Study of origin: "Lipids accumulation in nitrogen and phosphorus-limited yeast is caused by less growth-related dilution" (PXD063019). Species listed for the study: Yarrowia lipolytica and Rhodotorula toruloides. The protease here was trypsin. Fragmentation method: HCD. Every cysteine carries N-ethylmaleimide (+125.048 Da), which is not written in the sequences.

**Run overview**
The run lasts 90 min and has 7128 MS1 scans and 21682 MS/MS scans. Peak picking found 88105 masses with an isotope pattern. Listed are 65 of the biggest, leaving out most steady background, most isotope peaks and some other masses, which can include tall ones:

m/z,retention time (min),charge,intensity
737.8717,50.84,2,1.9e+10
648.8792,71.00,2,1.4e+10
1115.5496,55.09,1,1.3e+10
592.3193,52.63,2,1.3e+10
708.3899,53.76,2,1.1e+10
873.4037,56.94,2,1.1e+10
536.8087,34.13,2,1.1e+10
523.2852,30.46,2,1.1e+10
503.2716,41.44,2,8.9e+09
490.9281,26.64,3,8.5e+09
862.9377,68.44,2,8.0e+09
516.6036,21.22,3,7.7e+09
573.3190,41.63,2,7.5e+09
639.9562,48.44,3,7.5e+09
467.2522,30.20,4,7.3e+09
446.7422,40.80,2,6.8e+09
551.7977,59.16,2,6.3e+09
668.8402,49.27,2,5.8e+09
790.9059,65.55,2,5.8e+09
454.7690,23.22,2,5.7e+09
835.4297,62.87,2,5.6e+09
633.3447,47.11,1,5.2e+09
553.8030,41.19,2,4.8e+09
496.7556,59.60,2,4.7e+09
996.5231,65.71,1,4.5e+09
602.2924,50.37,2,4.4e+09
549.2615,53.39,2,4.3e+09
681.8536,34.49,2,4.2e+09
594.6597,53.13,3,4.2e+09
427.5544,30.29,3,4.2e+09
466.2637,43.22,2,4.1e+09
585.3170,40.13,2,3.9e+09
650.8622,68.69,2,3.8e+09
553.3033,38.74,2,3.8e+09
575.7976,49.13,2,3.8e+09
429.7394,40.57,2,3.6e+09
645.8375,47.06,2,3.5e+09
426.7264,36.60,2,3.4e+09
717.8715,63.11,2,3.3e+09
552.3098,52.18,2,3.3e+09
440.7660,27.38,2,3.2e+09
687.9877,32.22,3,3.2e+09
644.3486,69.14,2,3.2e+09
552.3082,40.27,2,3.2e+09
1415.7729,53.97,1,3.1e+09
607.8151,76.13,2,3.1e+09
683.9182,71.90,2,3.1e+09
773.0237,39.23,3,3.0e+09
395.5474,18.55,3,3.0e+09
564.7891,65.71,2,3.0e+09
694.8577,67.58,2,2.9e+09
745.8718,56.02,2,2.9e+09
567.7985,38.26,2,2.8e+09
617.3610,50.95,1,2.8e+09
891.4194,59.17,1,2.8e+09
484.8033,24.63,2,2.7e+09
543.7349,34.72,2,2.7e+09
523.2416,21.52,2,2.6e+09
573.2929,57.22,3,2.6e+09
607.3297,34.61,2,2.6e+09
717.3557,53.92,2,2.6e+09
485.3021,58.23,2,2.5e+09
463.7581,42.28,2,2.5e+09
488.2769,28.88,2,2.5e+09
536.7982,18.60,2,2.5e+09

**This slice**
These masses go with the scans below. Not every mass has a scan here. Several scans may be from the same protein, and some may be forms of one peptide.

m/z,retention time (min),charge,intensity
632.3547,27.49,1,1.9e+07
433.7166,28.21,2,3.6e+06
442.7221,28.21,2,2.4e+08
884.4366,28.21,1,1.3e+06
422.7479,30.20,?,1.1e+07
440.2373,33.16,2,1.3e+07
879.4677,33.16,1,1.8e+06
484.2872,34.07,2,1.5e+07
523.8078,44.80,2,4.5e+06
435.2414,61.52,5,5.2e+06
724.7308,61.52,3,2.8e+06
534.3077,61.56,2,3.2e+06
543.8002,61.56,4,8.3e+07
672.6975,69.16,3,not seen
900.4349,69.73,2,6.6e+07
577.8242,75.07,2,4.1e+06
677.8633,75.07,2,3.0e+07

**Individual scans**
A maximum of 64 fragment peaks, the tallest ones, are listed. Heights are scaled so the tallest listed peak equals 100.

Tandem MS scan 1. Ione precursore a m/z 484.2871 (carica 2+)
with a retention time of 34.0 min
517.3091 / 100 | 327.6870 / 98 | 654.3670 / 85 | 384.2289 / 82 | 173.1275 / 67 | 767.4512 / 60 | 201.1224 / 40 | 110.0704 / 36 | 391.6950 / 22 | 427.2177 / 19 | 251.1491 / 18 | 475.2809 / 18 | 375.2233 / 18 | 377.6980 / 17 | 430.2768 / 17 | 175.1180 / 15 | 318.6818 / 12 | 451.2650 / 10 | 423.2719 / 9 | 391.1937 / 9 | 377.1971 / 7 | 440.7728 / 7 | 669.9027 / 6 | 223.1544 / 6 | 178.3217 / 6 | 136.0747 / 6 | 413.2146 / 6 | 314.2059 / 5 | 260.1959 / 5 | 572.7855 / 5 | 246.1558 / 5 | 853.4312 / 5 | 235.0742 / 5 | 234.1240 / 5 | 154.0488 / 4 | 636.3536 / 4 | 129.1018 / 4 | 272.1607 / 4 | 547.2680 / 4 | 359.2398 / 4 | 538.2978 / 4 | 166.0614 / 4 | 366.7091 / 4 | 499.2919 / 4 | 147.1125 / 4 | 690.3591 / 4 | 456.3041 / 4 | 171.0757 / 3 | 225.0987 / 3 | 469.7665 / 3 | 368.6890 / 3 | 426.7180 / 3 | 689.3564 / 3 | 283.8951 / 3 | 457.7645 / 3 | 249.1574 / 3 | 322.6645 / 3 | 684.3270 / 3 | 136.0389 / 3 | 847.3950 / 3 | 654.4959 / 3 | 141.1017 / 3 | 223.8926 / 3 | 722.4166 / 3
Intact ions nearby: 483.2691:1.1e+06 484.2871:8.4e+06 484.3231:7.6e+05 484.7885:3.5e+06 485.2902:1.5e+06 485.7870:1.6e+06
Suggested sequence: SILHSALAR
Confidence: 0.65
Not ruled out: SLLHSALAR, probability 0.35
Mass alone cannot separate the I and L versions.
Source protein: Glutaminase GtaA (AAT19DRAFT_10412, A0A2T0A0M7)
Peak assignments for the leading candidate:
* 110.07 = imm(H)
* 173.13 = a2
* 175.12 = y1
* 201.12 = b2
* 223.15 = int. LH-CO
* 225.10 = int. HS
* 246.16 = y2
* 251.15 = int. LH
* 272.16 = int. SAL
* 314.21 = b3
* 318.68 = y6-H2O++
* 327.69 = y6++
* 359.24 = y3
* 375.22 = y7-H2O++
* 384.23 = y7++
* 423.27 = a4
* 430.28 = y4
* 440.77 = y8++
* 451.27 = b4
* 475.28 = precursor-H2O++
* 517.31 = y5
* 538.30 = b5
* 636.35 = y6-H2O
* 654.37 = y6
* 722.42 = b7
* 767.45 = y7

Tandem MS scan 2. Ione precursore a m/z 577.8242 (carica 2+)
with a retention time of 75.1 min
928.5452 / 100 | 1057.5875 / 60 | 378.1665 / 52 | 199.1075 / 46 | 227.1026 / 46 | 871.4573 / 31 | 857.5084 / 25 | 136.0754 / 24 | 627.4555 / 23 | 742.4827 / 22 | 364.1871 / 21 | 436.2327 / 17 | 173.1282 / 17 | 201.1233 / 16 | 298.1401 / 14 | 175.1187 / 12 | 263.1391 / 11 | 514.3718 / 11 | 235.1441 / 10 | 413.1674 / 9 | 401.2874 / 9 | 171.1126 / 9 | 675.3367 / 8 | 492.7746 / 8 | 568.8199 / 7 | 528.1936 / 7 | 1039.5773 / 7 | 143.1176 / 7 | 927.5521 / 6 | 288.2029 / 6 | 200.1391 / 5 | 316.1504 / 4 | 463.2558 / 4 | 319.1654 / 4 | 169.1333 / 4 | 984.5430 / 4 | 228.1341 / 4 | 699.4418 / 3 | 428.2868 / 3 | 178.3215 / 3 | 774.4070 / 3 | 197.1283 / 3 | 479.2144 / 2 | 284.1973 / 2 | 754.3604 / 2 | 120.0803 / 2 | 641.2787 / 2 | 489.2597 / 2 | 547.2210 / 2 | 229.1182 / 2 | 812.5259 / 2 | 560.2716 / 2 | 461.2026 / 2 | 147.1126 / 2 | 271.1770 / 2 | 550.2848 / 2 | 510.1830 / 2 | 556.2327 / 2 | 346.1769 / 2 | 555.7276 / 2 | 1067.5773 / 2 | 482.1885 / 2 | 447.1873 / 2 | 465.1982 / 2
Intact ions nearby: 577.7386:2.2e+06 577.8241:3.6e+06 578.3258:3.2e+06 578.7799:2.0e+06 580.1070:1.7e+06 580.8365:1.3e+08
Suggested sequence: PEADDLLLLR
Confidence: 0.99
Not ruled out: none in contention
Source protein: Salivary gland secretion 1 (FGENESH: predicted gene_14.135, A0A0K3CM42)
Peak assignments:
* 175.12 = y1
* 199.11 = a2
* 201.12 = int. DL-CO
* 227.10 = b2
* 229.12 = int. DL
* 271.18 = y2-NH3
* 288.20 = y2
* 298.14 = b3
* 401.29 = y3
* 413.17 = b4
* 510.18 = b5-H2O
* 514.37 = y4
* 528.19 = b5
* 568.82 = precursor-H2O++
* 627.46 = y5
* 641.28 = b6
* 742.48 = y6
* 754.36 = b7
* 857.51 = y7
* 928.55 = y8
* 1039.58 = y9-H2O
* 1057.59 = y9

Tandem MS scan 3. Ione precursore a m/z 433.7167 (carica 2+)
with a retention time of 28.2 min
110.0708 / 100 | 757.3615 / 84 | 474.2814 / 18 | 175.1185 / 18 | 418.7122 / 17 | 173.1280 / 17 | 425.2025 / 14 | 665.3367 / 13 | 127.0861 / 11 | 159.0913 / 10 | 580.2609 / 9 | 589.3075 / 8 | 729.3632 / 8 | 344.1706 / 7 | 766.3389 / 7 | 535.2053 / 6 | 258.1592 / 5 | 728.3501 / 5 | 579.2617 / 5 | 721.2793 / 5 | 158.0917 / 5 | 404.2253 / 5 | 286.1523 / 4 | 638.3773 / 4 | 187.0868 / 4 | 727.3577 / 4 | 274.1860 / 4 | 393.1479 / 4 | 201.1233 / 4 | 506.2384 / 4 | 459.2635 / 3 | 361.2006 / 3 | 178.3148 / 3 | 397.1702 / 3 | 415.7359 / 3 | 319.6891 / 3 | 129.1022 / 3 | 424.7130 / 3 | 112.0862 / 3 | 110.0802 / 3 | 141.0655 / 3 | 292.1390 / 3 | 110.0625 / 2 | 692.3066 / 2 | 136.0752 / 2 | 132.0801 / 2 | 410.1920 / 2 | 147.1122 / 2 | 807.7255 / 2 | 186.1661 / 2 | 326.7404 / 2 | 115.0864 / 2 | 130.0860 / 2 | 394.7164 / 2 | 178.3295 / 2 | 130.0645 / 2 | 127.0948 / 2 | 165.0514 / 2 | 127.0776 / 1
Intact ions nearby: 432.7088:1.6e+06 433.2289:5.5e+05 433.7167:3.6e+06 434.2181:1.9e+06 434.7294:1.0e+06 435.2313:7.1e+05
Suggested sequence: HS[Dehydrated]ADLWR
Confidence: 0.85
Not ruled out: none of these, probability 0.15
Source protein: FGENESH: predicted gene_3.229 protein (FGENESH: predicted gene_3.229, A0A0K3CBB0)
Peak assignments:
* 110.07 = imm(H)
* 112.09 = imm(R-NH3)
* 141.07 = int. S[Dehydrated]A
* 158.09 = y1-NH3
* 159.09 = imm(W)
* 175.12 = y1
* 286.15 = y4-H2O++
* 344.17 = y2-NH3
* 361.20 = y2
* 393.15 = b4
* 424.71 = precursor-H2O++
* 425.20 = precursor-NH3++
* 474.28 = y3
* 506.24 = b5
* 589.31 = y4
* 692.31 = b6
* 729.36 = y6

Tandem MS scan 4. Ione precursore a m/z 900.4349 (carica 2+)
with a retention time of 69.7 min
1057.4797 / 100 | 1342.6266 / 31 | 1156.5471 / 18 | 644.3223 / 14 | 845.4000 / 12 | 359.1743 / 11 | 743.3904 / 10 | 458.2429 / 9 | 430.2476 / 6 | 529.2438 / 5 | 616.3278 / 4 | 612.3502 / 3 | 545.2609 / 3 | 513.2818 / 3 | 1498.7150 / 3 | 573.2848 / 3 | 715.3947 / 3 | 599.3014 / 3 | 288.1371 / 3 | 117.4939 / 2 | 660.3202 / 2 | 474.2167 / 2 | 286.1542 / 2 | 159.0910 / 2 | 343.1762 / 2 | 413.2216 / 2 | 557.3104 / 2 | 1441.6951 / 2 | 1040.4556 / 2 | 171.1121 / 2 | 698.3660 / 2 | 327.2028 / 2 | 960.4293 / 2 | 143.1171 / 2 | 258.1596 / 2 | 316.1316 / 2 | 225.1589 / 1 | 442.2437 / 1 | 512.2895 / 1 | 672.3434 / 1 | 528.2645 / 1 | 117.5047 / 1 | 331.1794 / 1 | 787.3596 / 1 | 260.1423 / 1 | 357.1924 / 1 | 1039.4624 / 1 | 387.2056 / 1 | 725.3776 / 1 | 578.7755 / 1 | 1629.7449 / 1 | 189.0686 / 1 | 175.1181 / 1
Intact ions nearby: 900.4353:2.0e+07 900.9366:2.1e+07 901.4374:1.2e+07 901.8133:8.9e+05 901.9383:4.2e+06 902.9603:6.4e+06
Suggested sequence: AVMGVWVPDGQGGGQWR
Confidence: 0.99
Not ruled out: none in contention
Source protein: BY PROTMAP: gi|342321557|gb|EGU13490.1| Phophatase 2C family protein [Rhodotorula glutinis ATCC 204091] (FGENESH: predicted gene_8.239, A0A0K3CHU4)
Peak assignments:
* 143.12 = a2
* 159.09 = imm(W)
* 171.11 = b2
* 175.12 = y1
* 189.07 = int. MG
* 258.16 = int. VW-CO
* 286.15 = int. VW
* 288.14 = int. VMG
* 331.18 = a4
* 343.18 = int. GVW
* 359.17 = b4
* 387.21 = int. VMGV
* 430.25 = a5
* 442.24 = int. GVWV
* 458.24 = b5
* 474.22 = int. MGVW
* 528.26 = y4-H2O
* 529.24 = y10++
* 578.78 = y11++
* 616.33 = a6
* 644.32 = b6
* 660.32 = y6
* 715.39 = a7
* 725.38 = b7-H2O
* 743.39 = b7
* 845.40 = y8
* 960.43 = y9
* 1039.46 = y10-H2O
* 1040.46 = y10-NH3
* 1057.48 = y10
* 1156.55 = y11
* 1342.63 = y12
* 1441.70 = y13
* 1498.72 = y14
* 1629.74 = y15

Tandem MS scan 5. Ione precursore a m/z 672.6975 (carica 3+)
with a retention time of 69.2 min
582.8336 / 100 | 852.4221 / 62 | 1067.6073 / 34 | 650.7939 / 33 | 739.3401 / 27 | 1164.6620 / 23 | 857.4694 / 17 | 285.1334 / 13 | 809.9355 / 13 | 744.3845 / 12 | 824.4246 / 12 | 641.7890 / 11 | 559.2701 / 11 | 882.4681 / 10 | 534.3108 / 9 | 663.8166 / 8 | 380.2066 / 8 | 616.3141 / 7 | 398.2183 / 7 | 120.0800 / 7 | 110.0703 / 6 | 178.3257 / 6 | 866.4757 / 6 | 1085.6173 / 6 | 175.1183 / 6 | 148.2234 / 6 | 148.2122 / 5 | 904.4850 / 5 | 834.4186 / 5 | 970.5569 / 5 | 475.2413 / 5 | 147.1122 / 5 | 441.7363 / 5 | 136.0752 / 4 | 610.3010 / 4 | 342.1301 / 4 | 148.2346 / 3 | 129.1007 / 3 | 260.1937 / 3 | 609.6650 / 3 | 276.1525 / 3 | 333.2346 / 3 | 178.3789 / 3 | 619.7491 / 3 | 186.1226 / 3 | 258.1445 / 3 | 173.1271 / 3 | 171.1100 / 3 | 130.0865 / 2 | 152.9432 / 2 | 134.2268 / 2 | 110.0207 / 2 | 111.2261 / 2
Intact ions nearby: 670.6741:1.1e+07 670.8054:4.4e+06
Suggested sequence: HFLPDELPPIIGKPGEEK
Confidence: 0.99
Not ruled out: none in contention
Source protein: BY PROTMAP: gi|472586295|gb|EMS23823.1| nam9 protein, mitochondrial [Rhodosporidium toruloides NP11] gi|647397619|emb|CDR40800.1| RHTO0S05e07404g1_1 [Rhodosporidium toruloides] (FGENESH: predicted gene_12.164, A0A0K3CME2)
Peak assignments:
* 110.07 = imm(H)
* 120.08 = imm(F)
* 129.10 = y1-H2O
* 130.09 = y1-NH3
* 147.11 = y1
* 186.12 = int. GK
* 258.14 = y2-H2O
* 276.15 = y2
* 285.13 = b2
* 342.13 = int. PDE
* 380.21 = b3-H2O
* 398.22 = b3
* 475.24 = b8++
* 534.31 = y10++
* 559.27 = y5
* 582.83 = y11++
* 610.30 = b5
* 739.34 = b6
* 744.38 = y7
* 809.94 = y15++
* 824.42 = a7
* 834.42 = b7-H2O
* 852.42 = b7
* 857.47 = y8
* 866.48 = y16++
* 970.56 = y9
* 1067.61 = y10
* 1164.66 = y11

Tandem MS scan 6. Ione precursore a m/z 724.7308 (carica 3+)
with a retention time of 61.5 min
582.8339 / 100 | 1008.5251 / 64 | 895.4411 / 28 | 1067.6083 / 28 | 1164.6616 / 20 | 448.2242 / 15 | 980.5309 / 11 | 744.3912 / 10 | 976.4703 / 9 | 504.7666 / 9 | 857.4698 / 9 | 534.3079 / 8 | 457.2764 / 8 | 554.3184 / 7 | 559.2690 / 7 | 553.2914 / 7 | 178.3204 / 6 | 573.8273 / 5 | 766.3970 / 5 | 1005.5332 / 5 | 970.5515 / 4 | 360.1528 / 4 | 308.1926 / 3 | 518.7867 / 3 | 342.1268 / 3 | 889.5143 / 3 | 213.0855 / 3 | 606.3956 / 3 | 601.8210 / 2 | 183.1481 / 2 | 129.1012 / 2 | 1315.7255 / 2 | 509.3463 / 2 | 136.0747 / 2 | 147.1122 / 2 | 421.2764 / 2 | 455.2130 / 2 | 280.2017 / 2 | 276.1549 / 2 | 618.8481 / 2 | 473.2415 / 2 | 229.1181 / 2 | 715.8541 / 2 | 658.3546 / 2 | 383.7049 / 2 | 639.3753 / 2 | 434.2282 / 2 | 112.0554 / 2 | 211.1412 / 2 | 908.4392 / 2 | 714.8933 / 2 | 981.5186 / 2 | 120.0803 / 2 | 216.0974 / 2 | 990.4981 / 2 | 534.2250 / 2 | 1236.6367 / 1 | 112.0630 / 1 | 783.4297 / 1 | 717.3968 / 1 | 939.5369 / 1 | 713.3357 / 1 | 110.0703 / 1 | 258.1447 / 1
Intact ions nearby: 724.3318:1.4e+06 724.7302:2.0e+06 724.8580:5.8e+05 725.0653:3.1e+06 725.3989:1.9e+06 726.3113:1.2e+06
Compared with scan 5, this peptide measures about 156.10 Da heavier. Shared peaks include scan 5's y5, y7, y8, y9, y10, y10++, y11 and y11++. Shifted by that mass, divided by the ion's charge: scan 5's b3 to 554.32 (b4 here), b5 to 766.40 (b6 here), b6 to 895.44 (b7 here), b7 to 1008.53 (b8 here), b8++ to 553.29 (b9++ here).
Suggested sequence: RHFLPDELPPIIGKPGEEK
Confidence: 0.99
Not ruled out: none in contention
Source protein: BY PROTMAP: gi|472586295|gb|EMS23823.1| nam9 protein, mitochondrial [Rhodosporidium toruloides NP11] gi|647397619|emb|CDR40800.1| RHTO0S05e07404g1_1 [Rhodosporidium toruloides] (FGENESH: predicted gene_12.164, A0A0K3CME2)
Peak assignments:
* 110.07 = imm(H)
* 120.08 = imm(F)
* 129.10 = y1-H2O
* 147.11 = y1
* 213.09 = int. PD
* 258.14 = y2-H2O
* 276.15 = y2
* 342.13 = int. PDE
* 383.70 = b6++
* 448.22 = b7++
* 455.21 = int. LPDE
* 473.24 = int. FLPD
* 504.77 = b8++
* 509.35 = int. PIIGK
* 534.31 = y10++
* 553.29 = b9++
* 554.32 = b4
* 559.27 = y5
* 573.83 = y11-H2O++
* 582.83 = y11++
* 601.82 = b10++
* 606.40 = int. PPIIGK
* 639.38 = y12++
* 658.35 = b11++
* 744.39 = y7
* 766.40 = b6
* 857.47 = y8
* 895.44 = b7
* 970.55 = y9
* 980.53 = a8
* 1008.53 = b8
* 1067.61 = y10
* 1164.66 = y11
* 1315.73 = b11

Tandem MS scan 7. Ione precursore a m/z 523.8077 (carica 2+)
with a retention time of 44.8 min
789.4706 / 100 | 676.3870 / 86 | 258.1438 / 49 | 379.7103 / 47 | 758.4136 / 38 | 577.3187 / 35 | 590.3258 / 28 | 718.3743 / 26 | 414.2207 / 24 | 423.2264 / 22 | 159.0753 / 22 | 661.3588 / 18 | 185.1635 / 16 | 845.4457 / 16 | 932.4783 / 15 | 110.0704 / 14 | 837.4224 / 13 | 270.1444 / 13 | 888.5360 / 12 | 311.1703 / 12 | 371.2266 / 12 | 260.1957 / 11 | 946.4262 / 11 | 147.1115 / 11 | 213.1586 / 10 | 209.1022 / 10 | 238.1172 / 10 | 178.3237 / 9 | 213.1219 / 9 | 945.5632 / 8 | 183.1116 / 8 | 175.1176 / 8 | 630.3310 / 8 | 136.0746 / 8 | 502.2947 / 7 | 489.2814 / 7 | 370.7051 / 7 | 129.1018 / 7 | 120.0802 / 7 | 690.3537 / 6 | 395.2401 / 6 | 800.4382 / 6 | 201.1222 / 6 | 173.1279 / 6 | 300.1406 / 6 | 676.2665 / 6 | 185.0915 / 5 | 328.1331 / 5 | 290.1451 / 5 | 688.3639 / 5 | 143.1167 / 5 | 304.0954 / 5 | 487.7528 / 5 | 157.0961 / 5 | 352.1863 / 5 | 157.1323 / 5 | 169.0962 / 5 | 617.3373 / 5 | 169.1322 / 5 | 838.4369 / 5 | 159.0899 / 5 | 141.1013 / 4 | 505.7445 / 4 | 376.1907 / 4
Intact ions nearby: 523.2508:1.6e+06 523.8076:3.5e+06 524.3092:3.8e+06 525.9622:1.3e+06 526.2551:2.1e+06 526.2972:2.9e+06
Suggested sequence: TGVIVSTEIK
Confidence: 0.99
Not ruled out: none in contention
Source protein: Salivary gland secretion 1 (FGENESH: predicted gene_14.135, A0A0K3CM42)
Peak assignments:
* 129.10 = y1-H2O
* 147.11 = y1
* 159.08 = b2
* 258.14 = b3
* 260.20 = y2
* 371.23 = b4
* 395.24 = y7++
* 577.32 = y5
* 676.39 = y6
* 789.47 = y7
* 888.54 = y8
* 945.56 = y9

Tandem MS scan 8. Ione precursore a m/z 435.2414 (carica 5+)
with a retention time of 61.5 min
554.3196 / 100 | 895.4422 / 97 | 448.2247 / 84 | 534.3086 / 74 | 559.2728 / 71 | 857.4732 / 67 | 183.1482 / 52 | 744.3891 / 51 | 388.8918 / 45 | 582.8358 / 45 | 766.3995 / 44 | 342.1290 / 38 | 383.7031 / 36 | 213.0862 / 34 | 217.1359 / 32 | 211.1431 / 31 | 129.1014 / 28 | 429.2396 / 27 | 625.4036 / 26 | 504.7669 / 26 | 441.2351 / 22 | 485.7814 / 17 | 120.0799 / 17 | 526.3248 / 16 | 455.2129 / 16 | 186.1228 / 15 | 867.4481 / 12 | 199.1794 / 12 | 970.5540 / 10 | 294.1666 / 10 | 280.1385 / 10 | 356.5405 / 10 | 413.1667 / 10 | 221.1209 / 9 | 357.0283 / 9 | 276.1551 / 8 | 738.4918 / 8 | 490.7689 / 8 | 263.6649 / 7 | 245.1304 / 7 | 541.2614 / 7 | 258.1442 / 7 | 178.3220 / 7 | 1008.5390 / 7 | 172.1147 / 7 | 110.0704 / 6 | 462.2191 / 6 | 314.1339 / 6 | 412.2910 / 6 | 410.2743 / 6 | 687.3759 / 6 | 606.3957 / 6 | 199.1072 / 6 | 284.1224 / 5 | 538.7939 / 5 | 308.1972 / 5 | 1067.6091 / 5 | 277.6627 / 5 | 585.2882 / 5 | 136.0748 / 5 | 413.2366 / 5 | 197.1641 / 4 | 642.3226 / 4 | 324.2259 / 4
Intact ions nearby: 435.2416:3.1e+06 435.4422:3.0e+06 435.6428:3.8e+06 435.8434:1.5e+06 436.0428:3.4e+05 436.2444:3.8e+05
The same neutral mass as scan 6, at another charge and at about the same time. Recurring here: that scan's y2, y5, y7, y8, y9, y10, y10++ and y11++.
Suggested sequence: RHFLPDELPPIIGKPGEEK
Confidence: 0.99
Not ruled out: none in contention
Source protein: BY PROTMAP: gi|472586295|gb|EMS23823.1| nam9 protein, mitochondrial [Rhodosporidium toruloides NP11] gi|647397619|emb|CDR40800.1| RHTO0S05e07404g1_1 [Rhodosporidium toruloides] (FGENESH: predicted gene_12.164, A0A0K3CME2)
Peak assignments:
* 110.07 = imm(H)
* 120.08 = imm(F)
* 129.10 = y1-H2O
* 183.15 = int. LP-CO
* 186.12 = int. GK
* 211.14 = int. LP
* 213.09 = int. PD
* 221.12 = b3++
* 258.14 = y2-H2O
* 276.16 = y2
* 277.66 = b4++
* 280.14 = y5++
* 284.12 = int. PGE
* 294.17 = b2
* 308.20 = int. LPP
* 324.23 = int. PII
* 342.13 = int. PDE
* 356.54 = y10+++
* 383.70 = b6++
* 388.89 = y11+++
* 412.29 = int. IIGK
* 413.17 = int. PGEE
* 413.24 = a3
* 429.24 = y8++
* 441.24 = b3
* 448.22 = b7++
* 455.21 = int. LPDE
* 462.22 = y4
* 485.78 = y9++
* 504.77 = b8++
* 526.32 = a4
* 534.31 = y10++
* 541.26 = y5-H2O
* 554.32 = b4
* 559.27 = y5
* 582.84 = y11++
* 606.40 = int. PPIIGK
* 744.39 = y7
* 766.40 = b6
* 857.47 = y8
* 867.45 = a7
* 895.44 = b7
* 970.55 = y9
* 1067.61 = y10

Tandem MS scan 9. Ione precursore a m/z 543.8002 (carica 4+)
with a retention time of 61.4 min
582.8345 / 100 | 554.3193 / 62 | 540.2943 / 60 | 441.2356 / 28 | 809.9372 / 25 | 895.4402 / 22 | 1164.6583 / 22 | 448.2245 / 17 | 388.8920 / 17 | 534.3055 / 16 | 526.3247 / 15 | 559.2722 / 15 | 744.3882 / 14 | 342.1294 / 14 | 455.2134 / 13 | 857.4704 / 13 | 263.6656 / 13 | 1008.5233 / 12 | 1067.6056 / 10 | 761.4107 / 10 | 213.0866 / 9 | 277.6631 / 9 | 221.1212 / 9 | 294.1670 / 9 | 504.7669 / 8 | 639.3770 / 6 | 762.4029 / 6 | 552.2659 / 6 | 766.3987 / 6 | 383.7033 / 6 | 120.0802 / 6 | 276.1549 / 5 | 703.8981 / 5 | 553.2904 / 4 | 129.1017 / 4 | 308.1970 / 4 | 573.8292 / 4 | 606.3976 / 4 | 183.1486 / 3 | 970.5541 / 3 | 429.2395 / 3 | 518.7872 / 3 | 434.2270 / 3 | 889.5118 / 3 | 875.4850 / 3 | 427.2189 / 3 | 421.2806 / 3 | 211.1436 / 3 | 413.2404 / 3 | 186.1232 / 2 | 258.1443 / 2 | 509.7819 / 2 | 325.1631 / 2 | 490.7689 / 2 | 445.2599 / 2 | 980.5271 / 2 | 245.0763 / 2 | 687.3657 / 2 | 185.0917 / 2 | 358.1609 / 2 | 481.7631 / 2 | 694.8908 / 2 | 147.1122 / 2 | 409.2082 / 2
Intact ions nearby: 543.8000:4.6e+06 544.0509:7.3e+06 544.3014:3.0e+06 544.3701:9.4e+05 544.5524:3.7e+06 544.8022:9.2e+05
The same neutral mass as scan 8, in a different charge state and at about the same time. The peaks in common include scan 8's y7, y8, y8++, y9, y10, y10++, y11++ and y11+++.
Suggested sequence: RHFLPDELPPIIGKPGEEK
Confidence: 0.99
Not ruled out: none in contention
Source protein: BY PROTMAP: gi|472586295|gb|EMS23823.1| nam9 protein, mitochondrial [Rhodosporidium toruloides NP11] gi|647397619|emb|CDR40800.1| RHTO0S05e07404g1_1 [Rhodosporidium toruloides] (FGENESH: predicted gene_12.164, A0A0K3CME2)
Peak assignments:
* 120.08 = imm(F)
* 129.10 = y1-H2O
* 147.11 = y1
* 183.15 = int. LP-CO
* 185.09 = int. PD-CO
* 186.12 = int. GK
* 211.14 = int. LP
* 213.09 = int. PD
* 221.12 = b3++
* 245.08 = int. DE
* 258.14 = y2-H2O
* 276.15 = y2
* 277.66 = b4++
* 294.17 = b2
* 308.20 = int. LPP
* 342.13 = int. PDE
* 358.16 = int. DEL
* 383.70 = b6++
* 388.89 = y11+++
* 413.24 = a3
* 421.28 = int. LPPI
* 429.24 = y8++
* 441.24 = b3
* 448.22 = b7++
* 455.21 = int. LPDE
* 504.77 = b8++
* 526.32 = a4
* 534.31 = y10++
* 540.29 = y15+++
* 552.27 = int. PDELP
* 553.29 = b9++
* 554.32 = b4
* 559.27 = y5
* 573.83 = y11-H2O++
* 582.83 = y11++
* 606.40 = int. PPIIGK
* 639.38 = y12++
* 687.37 = y6
* 694.89 = y13-H2O++
* 703.90 = y13++
* 744.39 = y7
* 761.41 = y14++
* 766.40 = b6
* 809.94 = y15++
* 857.47 = y8
* 875.49 = b16-H2O++
* 895.44 = b7
* 970.55 = y9
* 980.53 = a8
* 1008.52 = b8
* 1067.61 = y10
* 1164.66 = y11

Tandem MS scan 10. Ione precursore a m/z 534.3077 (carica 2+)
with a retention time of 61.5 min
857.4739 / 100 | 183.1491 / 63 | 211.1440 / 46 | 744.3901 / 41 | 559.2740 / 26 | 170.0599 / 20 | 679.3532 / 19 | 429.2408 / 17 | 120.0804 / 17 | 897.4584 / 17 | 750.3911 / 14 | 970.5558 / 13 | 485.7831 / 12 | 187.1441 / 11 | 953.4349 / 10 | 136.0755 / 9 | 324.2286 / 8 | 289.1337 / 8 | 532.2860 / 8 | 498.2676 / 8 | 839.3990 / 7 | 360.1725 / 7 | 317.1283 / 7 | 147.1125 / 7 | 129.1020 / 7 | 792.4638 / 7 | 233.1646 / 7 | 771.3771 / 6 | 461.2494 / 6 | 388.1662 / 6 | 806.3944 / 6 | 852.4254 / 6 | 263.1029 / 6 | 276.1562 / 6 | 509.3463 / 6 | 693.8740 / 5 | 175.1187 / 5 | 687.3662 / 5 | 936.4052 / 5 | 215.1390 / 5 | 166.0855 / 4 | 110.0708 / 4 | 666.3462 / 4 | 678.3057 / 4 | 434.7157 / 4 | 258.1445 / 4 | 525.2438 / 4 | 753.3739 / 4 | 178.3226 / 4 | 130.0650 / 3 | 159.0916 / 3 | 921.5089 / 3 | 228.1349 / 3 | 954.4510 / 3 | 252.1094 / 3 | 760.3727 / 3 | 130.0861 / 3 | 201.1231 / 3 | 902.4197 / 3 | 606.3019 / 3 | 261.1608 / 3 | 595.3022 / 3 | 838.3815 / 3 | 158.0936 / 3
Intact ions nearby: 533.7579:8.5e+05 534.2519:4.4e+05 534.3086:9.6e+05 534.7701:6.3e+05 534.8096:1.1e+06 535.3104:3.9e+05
Relative to scan 5, the neutral mass is about 948.47 Da lighter. The peaks in common include that scan's y1, y2, y5, y7, y8 and y9.
Suggested sequence: PIIGKPGEEK
Confidence: 0.99
Not ruled out: none in contention
Source protein: BY PROTMAP: gi|472586295|gb|EMS23823.1| nam9 protein, mitochondrial [Rhodosporidium toruloides NP11] gi|647397619|emb|CDR40800.1| RHTO0S05e07404g1_1 [Rhodosporidium toruloides] (FGENESH: predicted gene_12.164, A0A0K3CME2)
Peak assignments:
* 129.10 = y1-H2O
* 130.09 = y1-NH3
* 147.11 = y1
* 183.15 = a2
* 211.14 = b2
* 258.14 = y2-H2O
* 276.16 = y2
* 324.23 = b3
* 429.24 = y8++
* 485.78 = y9++
* 509.35 = b5
* 559.27 = y5
* 687.37 = y6
* 744.39 = y7
* 792.46 = b8
* 857.47 = y8
* 921.51 = b9
* 970.56 = y9

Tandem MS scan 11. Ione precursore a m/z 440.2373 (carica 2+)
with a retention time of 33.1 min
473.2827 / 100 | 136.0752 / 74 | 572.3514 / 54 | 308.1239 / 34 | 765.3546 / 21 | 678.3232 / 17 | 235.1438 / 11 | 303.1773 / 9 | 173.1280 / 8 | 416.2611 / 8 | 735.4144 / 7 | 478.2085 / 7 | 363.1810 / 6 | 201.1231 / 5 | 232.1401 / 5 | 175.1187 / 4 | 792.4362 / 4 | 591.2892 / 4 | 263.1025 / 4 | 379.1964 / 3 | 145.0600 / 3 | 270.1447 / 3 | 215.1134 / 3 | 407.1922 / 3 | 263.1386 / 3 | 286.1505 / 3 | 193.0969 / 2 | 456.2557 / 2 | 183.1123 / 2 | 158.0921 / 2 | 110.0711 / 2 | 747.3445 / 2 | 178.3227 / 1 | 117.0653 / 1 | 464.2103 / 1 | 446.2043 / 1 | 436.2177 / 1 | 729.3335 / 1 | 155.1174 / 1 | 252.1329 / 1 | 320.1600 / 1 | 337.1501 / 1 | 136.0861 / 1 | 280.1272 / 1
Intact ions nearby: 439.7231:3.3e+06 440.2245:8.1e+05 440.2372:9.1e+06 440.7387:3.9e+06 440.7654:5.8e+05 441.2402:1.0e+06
Suggested sequence: SGYVGLAGR
Confidence: 0.99
Not ruled out: none in contention
Source protein: Glutaminase GtaA (AAT19DRAFT_10412, A0A2T0A0M7)
Peak assignments:
* 117.07 = a2
* 136.08 = imm(Y)
* 145.06 = b2
* 158.09 = y1-NH3
* 175.12 = y1
* 215.11 = y2-NH3
* 232.14 = y2
* 235.14 = int. YV-CO
* 263.14 = int. YV
* 280.13 = a3
* 286.15 = y3-NH3
* 303.18 = y3
* 308.12 = b3
* 320.16 = int. GYV
* 379.20 = a4
* 407.19 = b4
* 416.26 = y4
* 436.22 = a5
* 446.20 = b5-H2O
* 456.26 = y5-NH3
* 464.21 = b5
* 473.28 = y5
* 572.35 = y6
* 735.41 = y7
* 792.44 = y8
Likely also present: ISSIDMGR (2+, m/z 439.72): b2 201.12, y3 363.18, y4 478.21, y5 591.29, y6 678.32, y7 765.35

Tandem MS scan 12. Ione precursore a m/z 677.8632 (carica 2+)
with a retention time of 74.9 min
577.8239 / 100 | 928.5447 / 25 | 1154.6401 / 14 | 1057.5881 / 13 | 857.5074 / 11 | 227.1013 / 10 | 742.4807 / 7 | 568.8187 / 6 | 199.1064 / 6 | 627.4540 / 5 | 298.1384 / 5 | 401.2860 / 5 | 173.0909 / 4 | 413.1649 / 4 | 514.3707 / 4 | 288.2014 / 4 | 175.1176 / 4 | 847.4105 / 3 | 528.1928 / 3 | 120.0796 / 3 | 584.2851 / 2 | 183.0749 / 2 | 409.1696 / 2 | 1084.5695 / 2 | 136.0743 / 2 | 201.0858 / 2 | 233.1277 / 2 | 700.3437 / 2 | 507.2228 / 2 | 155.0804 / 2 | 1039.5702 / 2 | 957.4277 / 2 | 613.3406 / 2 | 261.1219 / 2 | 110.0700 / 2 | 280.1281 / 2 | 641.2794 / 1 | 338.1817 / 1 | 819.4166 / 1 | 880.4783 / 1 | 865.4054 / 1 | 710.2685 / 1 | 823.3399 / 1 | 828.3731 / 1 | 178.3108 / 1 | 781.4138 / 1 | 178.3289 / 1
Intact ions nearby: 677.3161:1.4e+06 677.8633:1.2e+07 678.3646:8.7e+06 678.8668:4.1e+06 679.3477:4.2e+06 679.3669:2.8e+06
Against scan 2, this peptide measures about 200.08 Da heavier. The two peak together, so the shorter may have broken off the longer in the ion source. Shared peaks include that scan's y2, y3, y4, y5, y6, y7, y8 and y9.
Suggested sequence: EAPEADDLLLLR
Confidence: 0.99
Not ruled out: none in contention
Source protein: Salivary gland secretion 1 (FGENESH: predicted gene_14.135, A0A0K3CM42)
Peak assignments:
* 173.09 = a2
* 175.12 = y1
* 183.07 = b2-H2O
* 199.11 = int. PE-CO
* 201.09 = b2
* 227.10 = int. PE
* 280.13 = b3-H2O
* 288.20 = y2
* 298.14 = b3
* 401.29 = y3
* 409.17 = b4-H2O
* 413.16 = int. PEAD
* 514.37 = y4
* 528.19 = int. PEADD
* 568.82 = y10-H2O++
* 577.82 = y10++
* 613.34 = y11++
* 627.45 = y5
* 641.28 = int. PEADDL
* 710.27 = b7-H2O
* 742.48 = y6
* 823.34 = b8-H2O
* 857.51 = y7
* 928.54 = y8
* 1039.57 = y9-H2O
* 1057.59 = y9
* 1154.64 = y10

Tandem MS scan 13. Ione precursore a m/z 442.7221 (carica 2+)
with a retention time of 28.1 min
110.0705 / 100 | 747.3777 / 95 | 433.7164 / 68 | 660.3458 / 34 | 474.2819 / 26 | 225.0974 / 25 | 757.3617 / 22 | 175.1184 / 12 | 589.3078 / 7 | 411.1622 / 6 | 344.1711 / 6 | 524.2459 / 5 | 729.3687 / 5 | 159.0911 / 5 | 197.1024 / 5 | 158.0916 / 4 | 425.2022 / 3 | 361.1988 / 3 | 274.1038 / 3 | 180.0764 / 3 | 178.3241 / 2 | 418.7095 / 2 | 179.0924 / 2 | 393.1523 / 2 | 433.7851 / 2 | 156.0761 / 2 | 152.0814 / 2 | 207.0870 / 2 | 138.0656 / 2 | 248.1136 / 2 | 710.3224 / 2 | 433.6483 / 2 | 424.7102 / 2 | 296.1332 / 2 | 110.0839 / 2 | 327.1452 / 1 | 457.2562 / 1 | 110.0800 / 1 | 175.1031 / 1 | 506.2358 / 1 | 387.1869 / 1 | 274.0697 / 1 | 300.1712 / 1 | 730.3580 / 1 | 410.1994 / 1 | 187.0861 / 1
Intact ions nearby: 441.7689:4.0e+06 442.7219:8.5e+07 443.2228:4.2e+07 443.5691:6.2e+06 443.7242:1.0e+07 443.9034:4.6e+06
Against scan 3, this peptide measures about 18.01 Da heavier. Shared peaks include scan 3's y1, y2, y3 and y4. Moved by the same mass: that scan's b4 to 411.16, b5 to 524.25, b6 to 710.32, y6 to 747.38.
Suggested sequence: HSADLWR
Confidence: 0.99
Not ruled out: none in contention
Source protein: FGENESH: predicted gene_3.229 protein (FGENESH: predicted gene_3.229, A0A0K3CBB0)
Peak assignments:
* 110.07 = imm(H)
* 158.09 = y1-NH3
* 159.09 = imm(W)
* 175.12 = y1
* 197.10 = a2
* 207.09 = b2-H2O
* 225.10 = b2
* 274.10 = int. SAD
* 296.13 = b3
* 300.17 = int. LW
* 344.17 = y2-NH3
* 361.20 = y2
* 387.19 = int. SADL
* 393.15 = b4-H2O
* 411.16 = b4
* 433.72 = precursor-H2O++
* 457.26 = y3-NH3
* 474.28 = y3
* 506.24 = b5-H2O
* 524.25 = b5
* 589.31 = y4
* 660.35 = y5
* 710.32 = b6
* 729.37 = y6-H2O
* 730.36 = y6-NH3
* 747.38 = y6

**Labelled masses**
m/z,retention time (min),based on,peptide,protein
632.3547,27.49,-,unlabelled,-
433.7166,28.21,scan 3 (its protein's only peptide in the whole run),HS[Dehydrated]ADLWR,FGENESH: predicted gene_3.229 protein (A0A0K3CBB0) (rests on one peptide)
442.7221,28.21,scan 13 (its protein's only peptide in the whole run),HSADLWR,FGENESH: predicted gene_3.229 protein (A0A0K3CBB0) (rests on one peptide)
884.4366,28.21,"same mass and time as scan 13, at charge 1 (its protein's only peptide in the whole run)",HSADLWR,FGENESH: predicted gene_3.229 protein (A0A0K3CBB0) (rests on one peptide)
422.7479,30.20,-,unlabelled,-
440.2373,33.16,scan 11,SGYVGLAGR,Glutaminase GtaA (A0A2T0A0M7)
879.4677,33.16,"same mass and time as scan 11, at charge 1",SGYVGLAGR,Glutaminase GtaA (A0A2T0A0M7)
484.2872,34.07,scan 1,SILHSALAR (I or L uncertain),Glutaminase GtaA (A0A2T0A0M7)
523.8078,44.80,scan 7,TGVIVSTEIK,Salivary gland secretion 1 (A0A0K3CM42)
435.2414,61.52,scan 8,RHFLPDELPPIIGKPGEEK,"BY PROTMAP: gi|472586295|gb|EMS23823.1| nam9 protein, mitochondrial [Rhodosporidium toruloides NP11] gi|647397619|emb|CDR40800.1| RHTO0S05e07404g1_1 [Rhodosporidium toruloides] (A0A0K3CME2)"
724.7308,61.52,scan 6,RHFLPDELPPIIGKPGEEK,"BY PROTMAP: gi|472586295|gb|EMS23823.1| nam9 protein, mitochondrial [Rhodosporidium toruloides NP11] gi|647397619|emb|CDR40800.1| RHTO0S05e07404g1_1 [Rhodosporidium toruloides] (A0A0K3CME2)"
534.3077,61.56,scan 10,PIIGKPGEEK,"BY PROTMAP: gi|472586295|gb|EMS23823.1| nam9 protein, mitochondrial [Rhodosporidium toruloides NP11] gi|647397619|emb|CDR40800.1| RHTO0S05e07404g1_1 [Rhodosporidium toruloides] (A0A0K3CME2)"
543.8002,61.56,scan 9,RHFLPDELPPIIGKPGEEK,"BY PROTMAP: gi|472586295|gb|EMS23823.1| nam9 protein, mitochondrial [Rhodosporidium toruloides NP11] gi|647397619|emb|CDR40800.1| RHTO0S05e07404g1_1 [Rhodosporidium toruloides] (A0A0K3CME2)"
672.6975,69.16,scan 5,HFLPDELPPIIGKPGEEK,"BY PROTMAP: gi|472586295|gb|EMS23823.1| nam9 protein, mitochondrial [Rhodosporidium toruloides NP11] gi|647397619|emb|CDR40800.1| RHTO0S05e07404g1_1 [Rhodosporidium toruloides] (A0A0K3CME2)"
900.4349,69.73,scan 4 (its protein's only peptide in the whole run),AVMGVWVPDGQGGGQWR,BY PROTMAP: gi|342321557|gb|EGU13490.1| Phophatase 2C family protein [Rhodotorula glutinis ATCC 204091] (A0A0K3CHU4) (rests on one peptide)
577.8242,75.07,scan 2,PEADDLLLLR,Salivary gland secretion 1 (A0A0K3CM42)
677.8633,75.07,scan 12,EAPEADDLLLLR,Salivary gland secretion 1 (A0A0K3CM42)

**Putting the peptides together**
- Scans 1 and 11: 2 peptides of Glutaminase GtaA (AAT19DRAFT_10412, A0A2T0A0M7). These scans cover residues 738-746 and 835-843 of its 901 residues.
- Scans 2, 7 and 12: 3 peptides of Salivary gland secretion 1 (FGENESH: predicted gene_14.135, A0A0K3CM42). These scans cover residues 184-193 and 412-423 of its 603 residues.
- Scans 5, 6, 8, 9 and 10: 3 peptides of BY PROTMAP: gi|472586295|gb|EMS23823.1| nam9 protein, mitochondrial [Rhodosporidium toruloides NP11] gi|647397619|emb|CDR40800.1| RHTO0S05e07404g1_1 [Rhodosporidium toruloides] (FGENESH: predicted gene_12.164, A0A0K3CME2). These scans cover residues 75-93 of its 307 residues.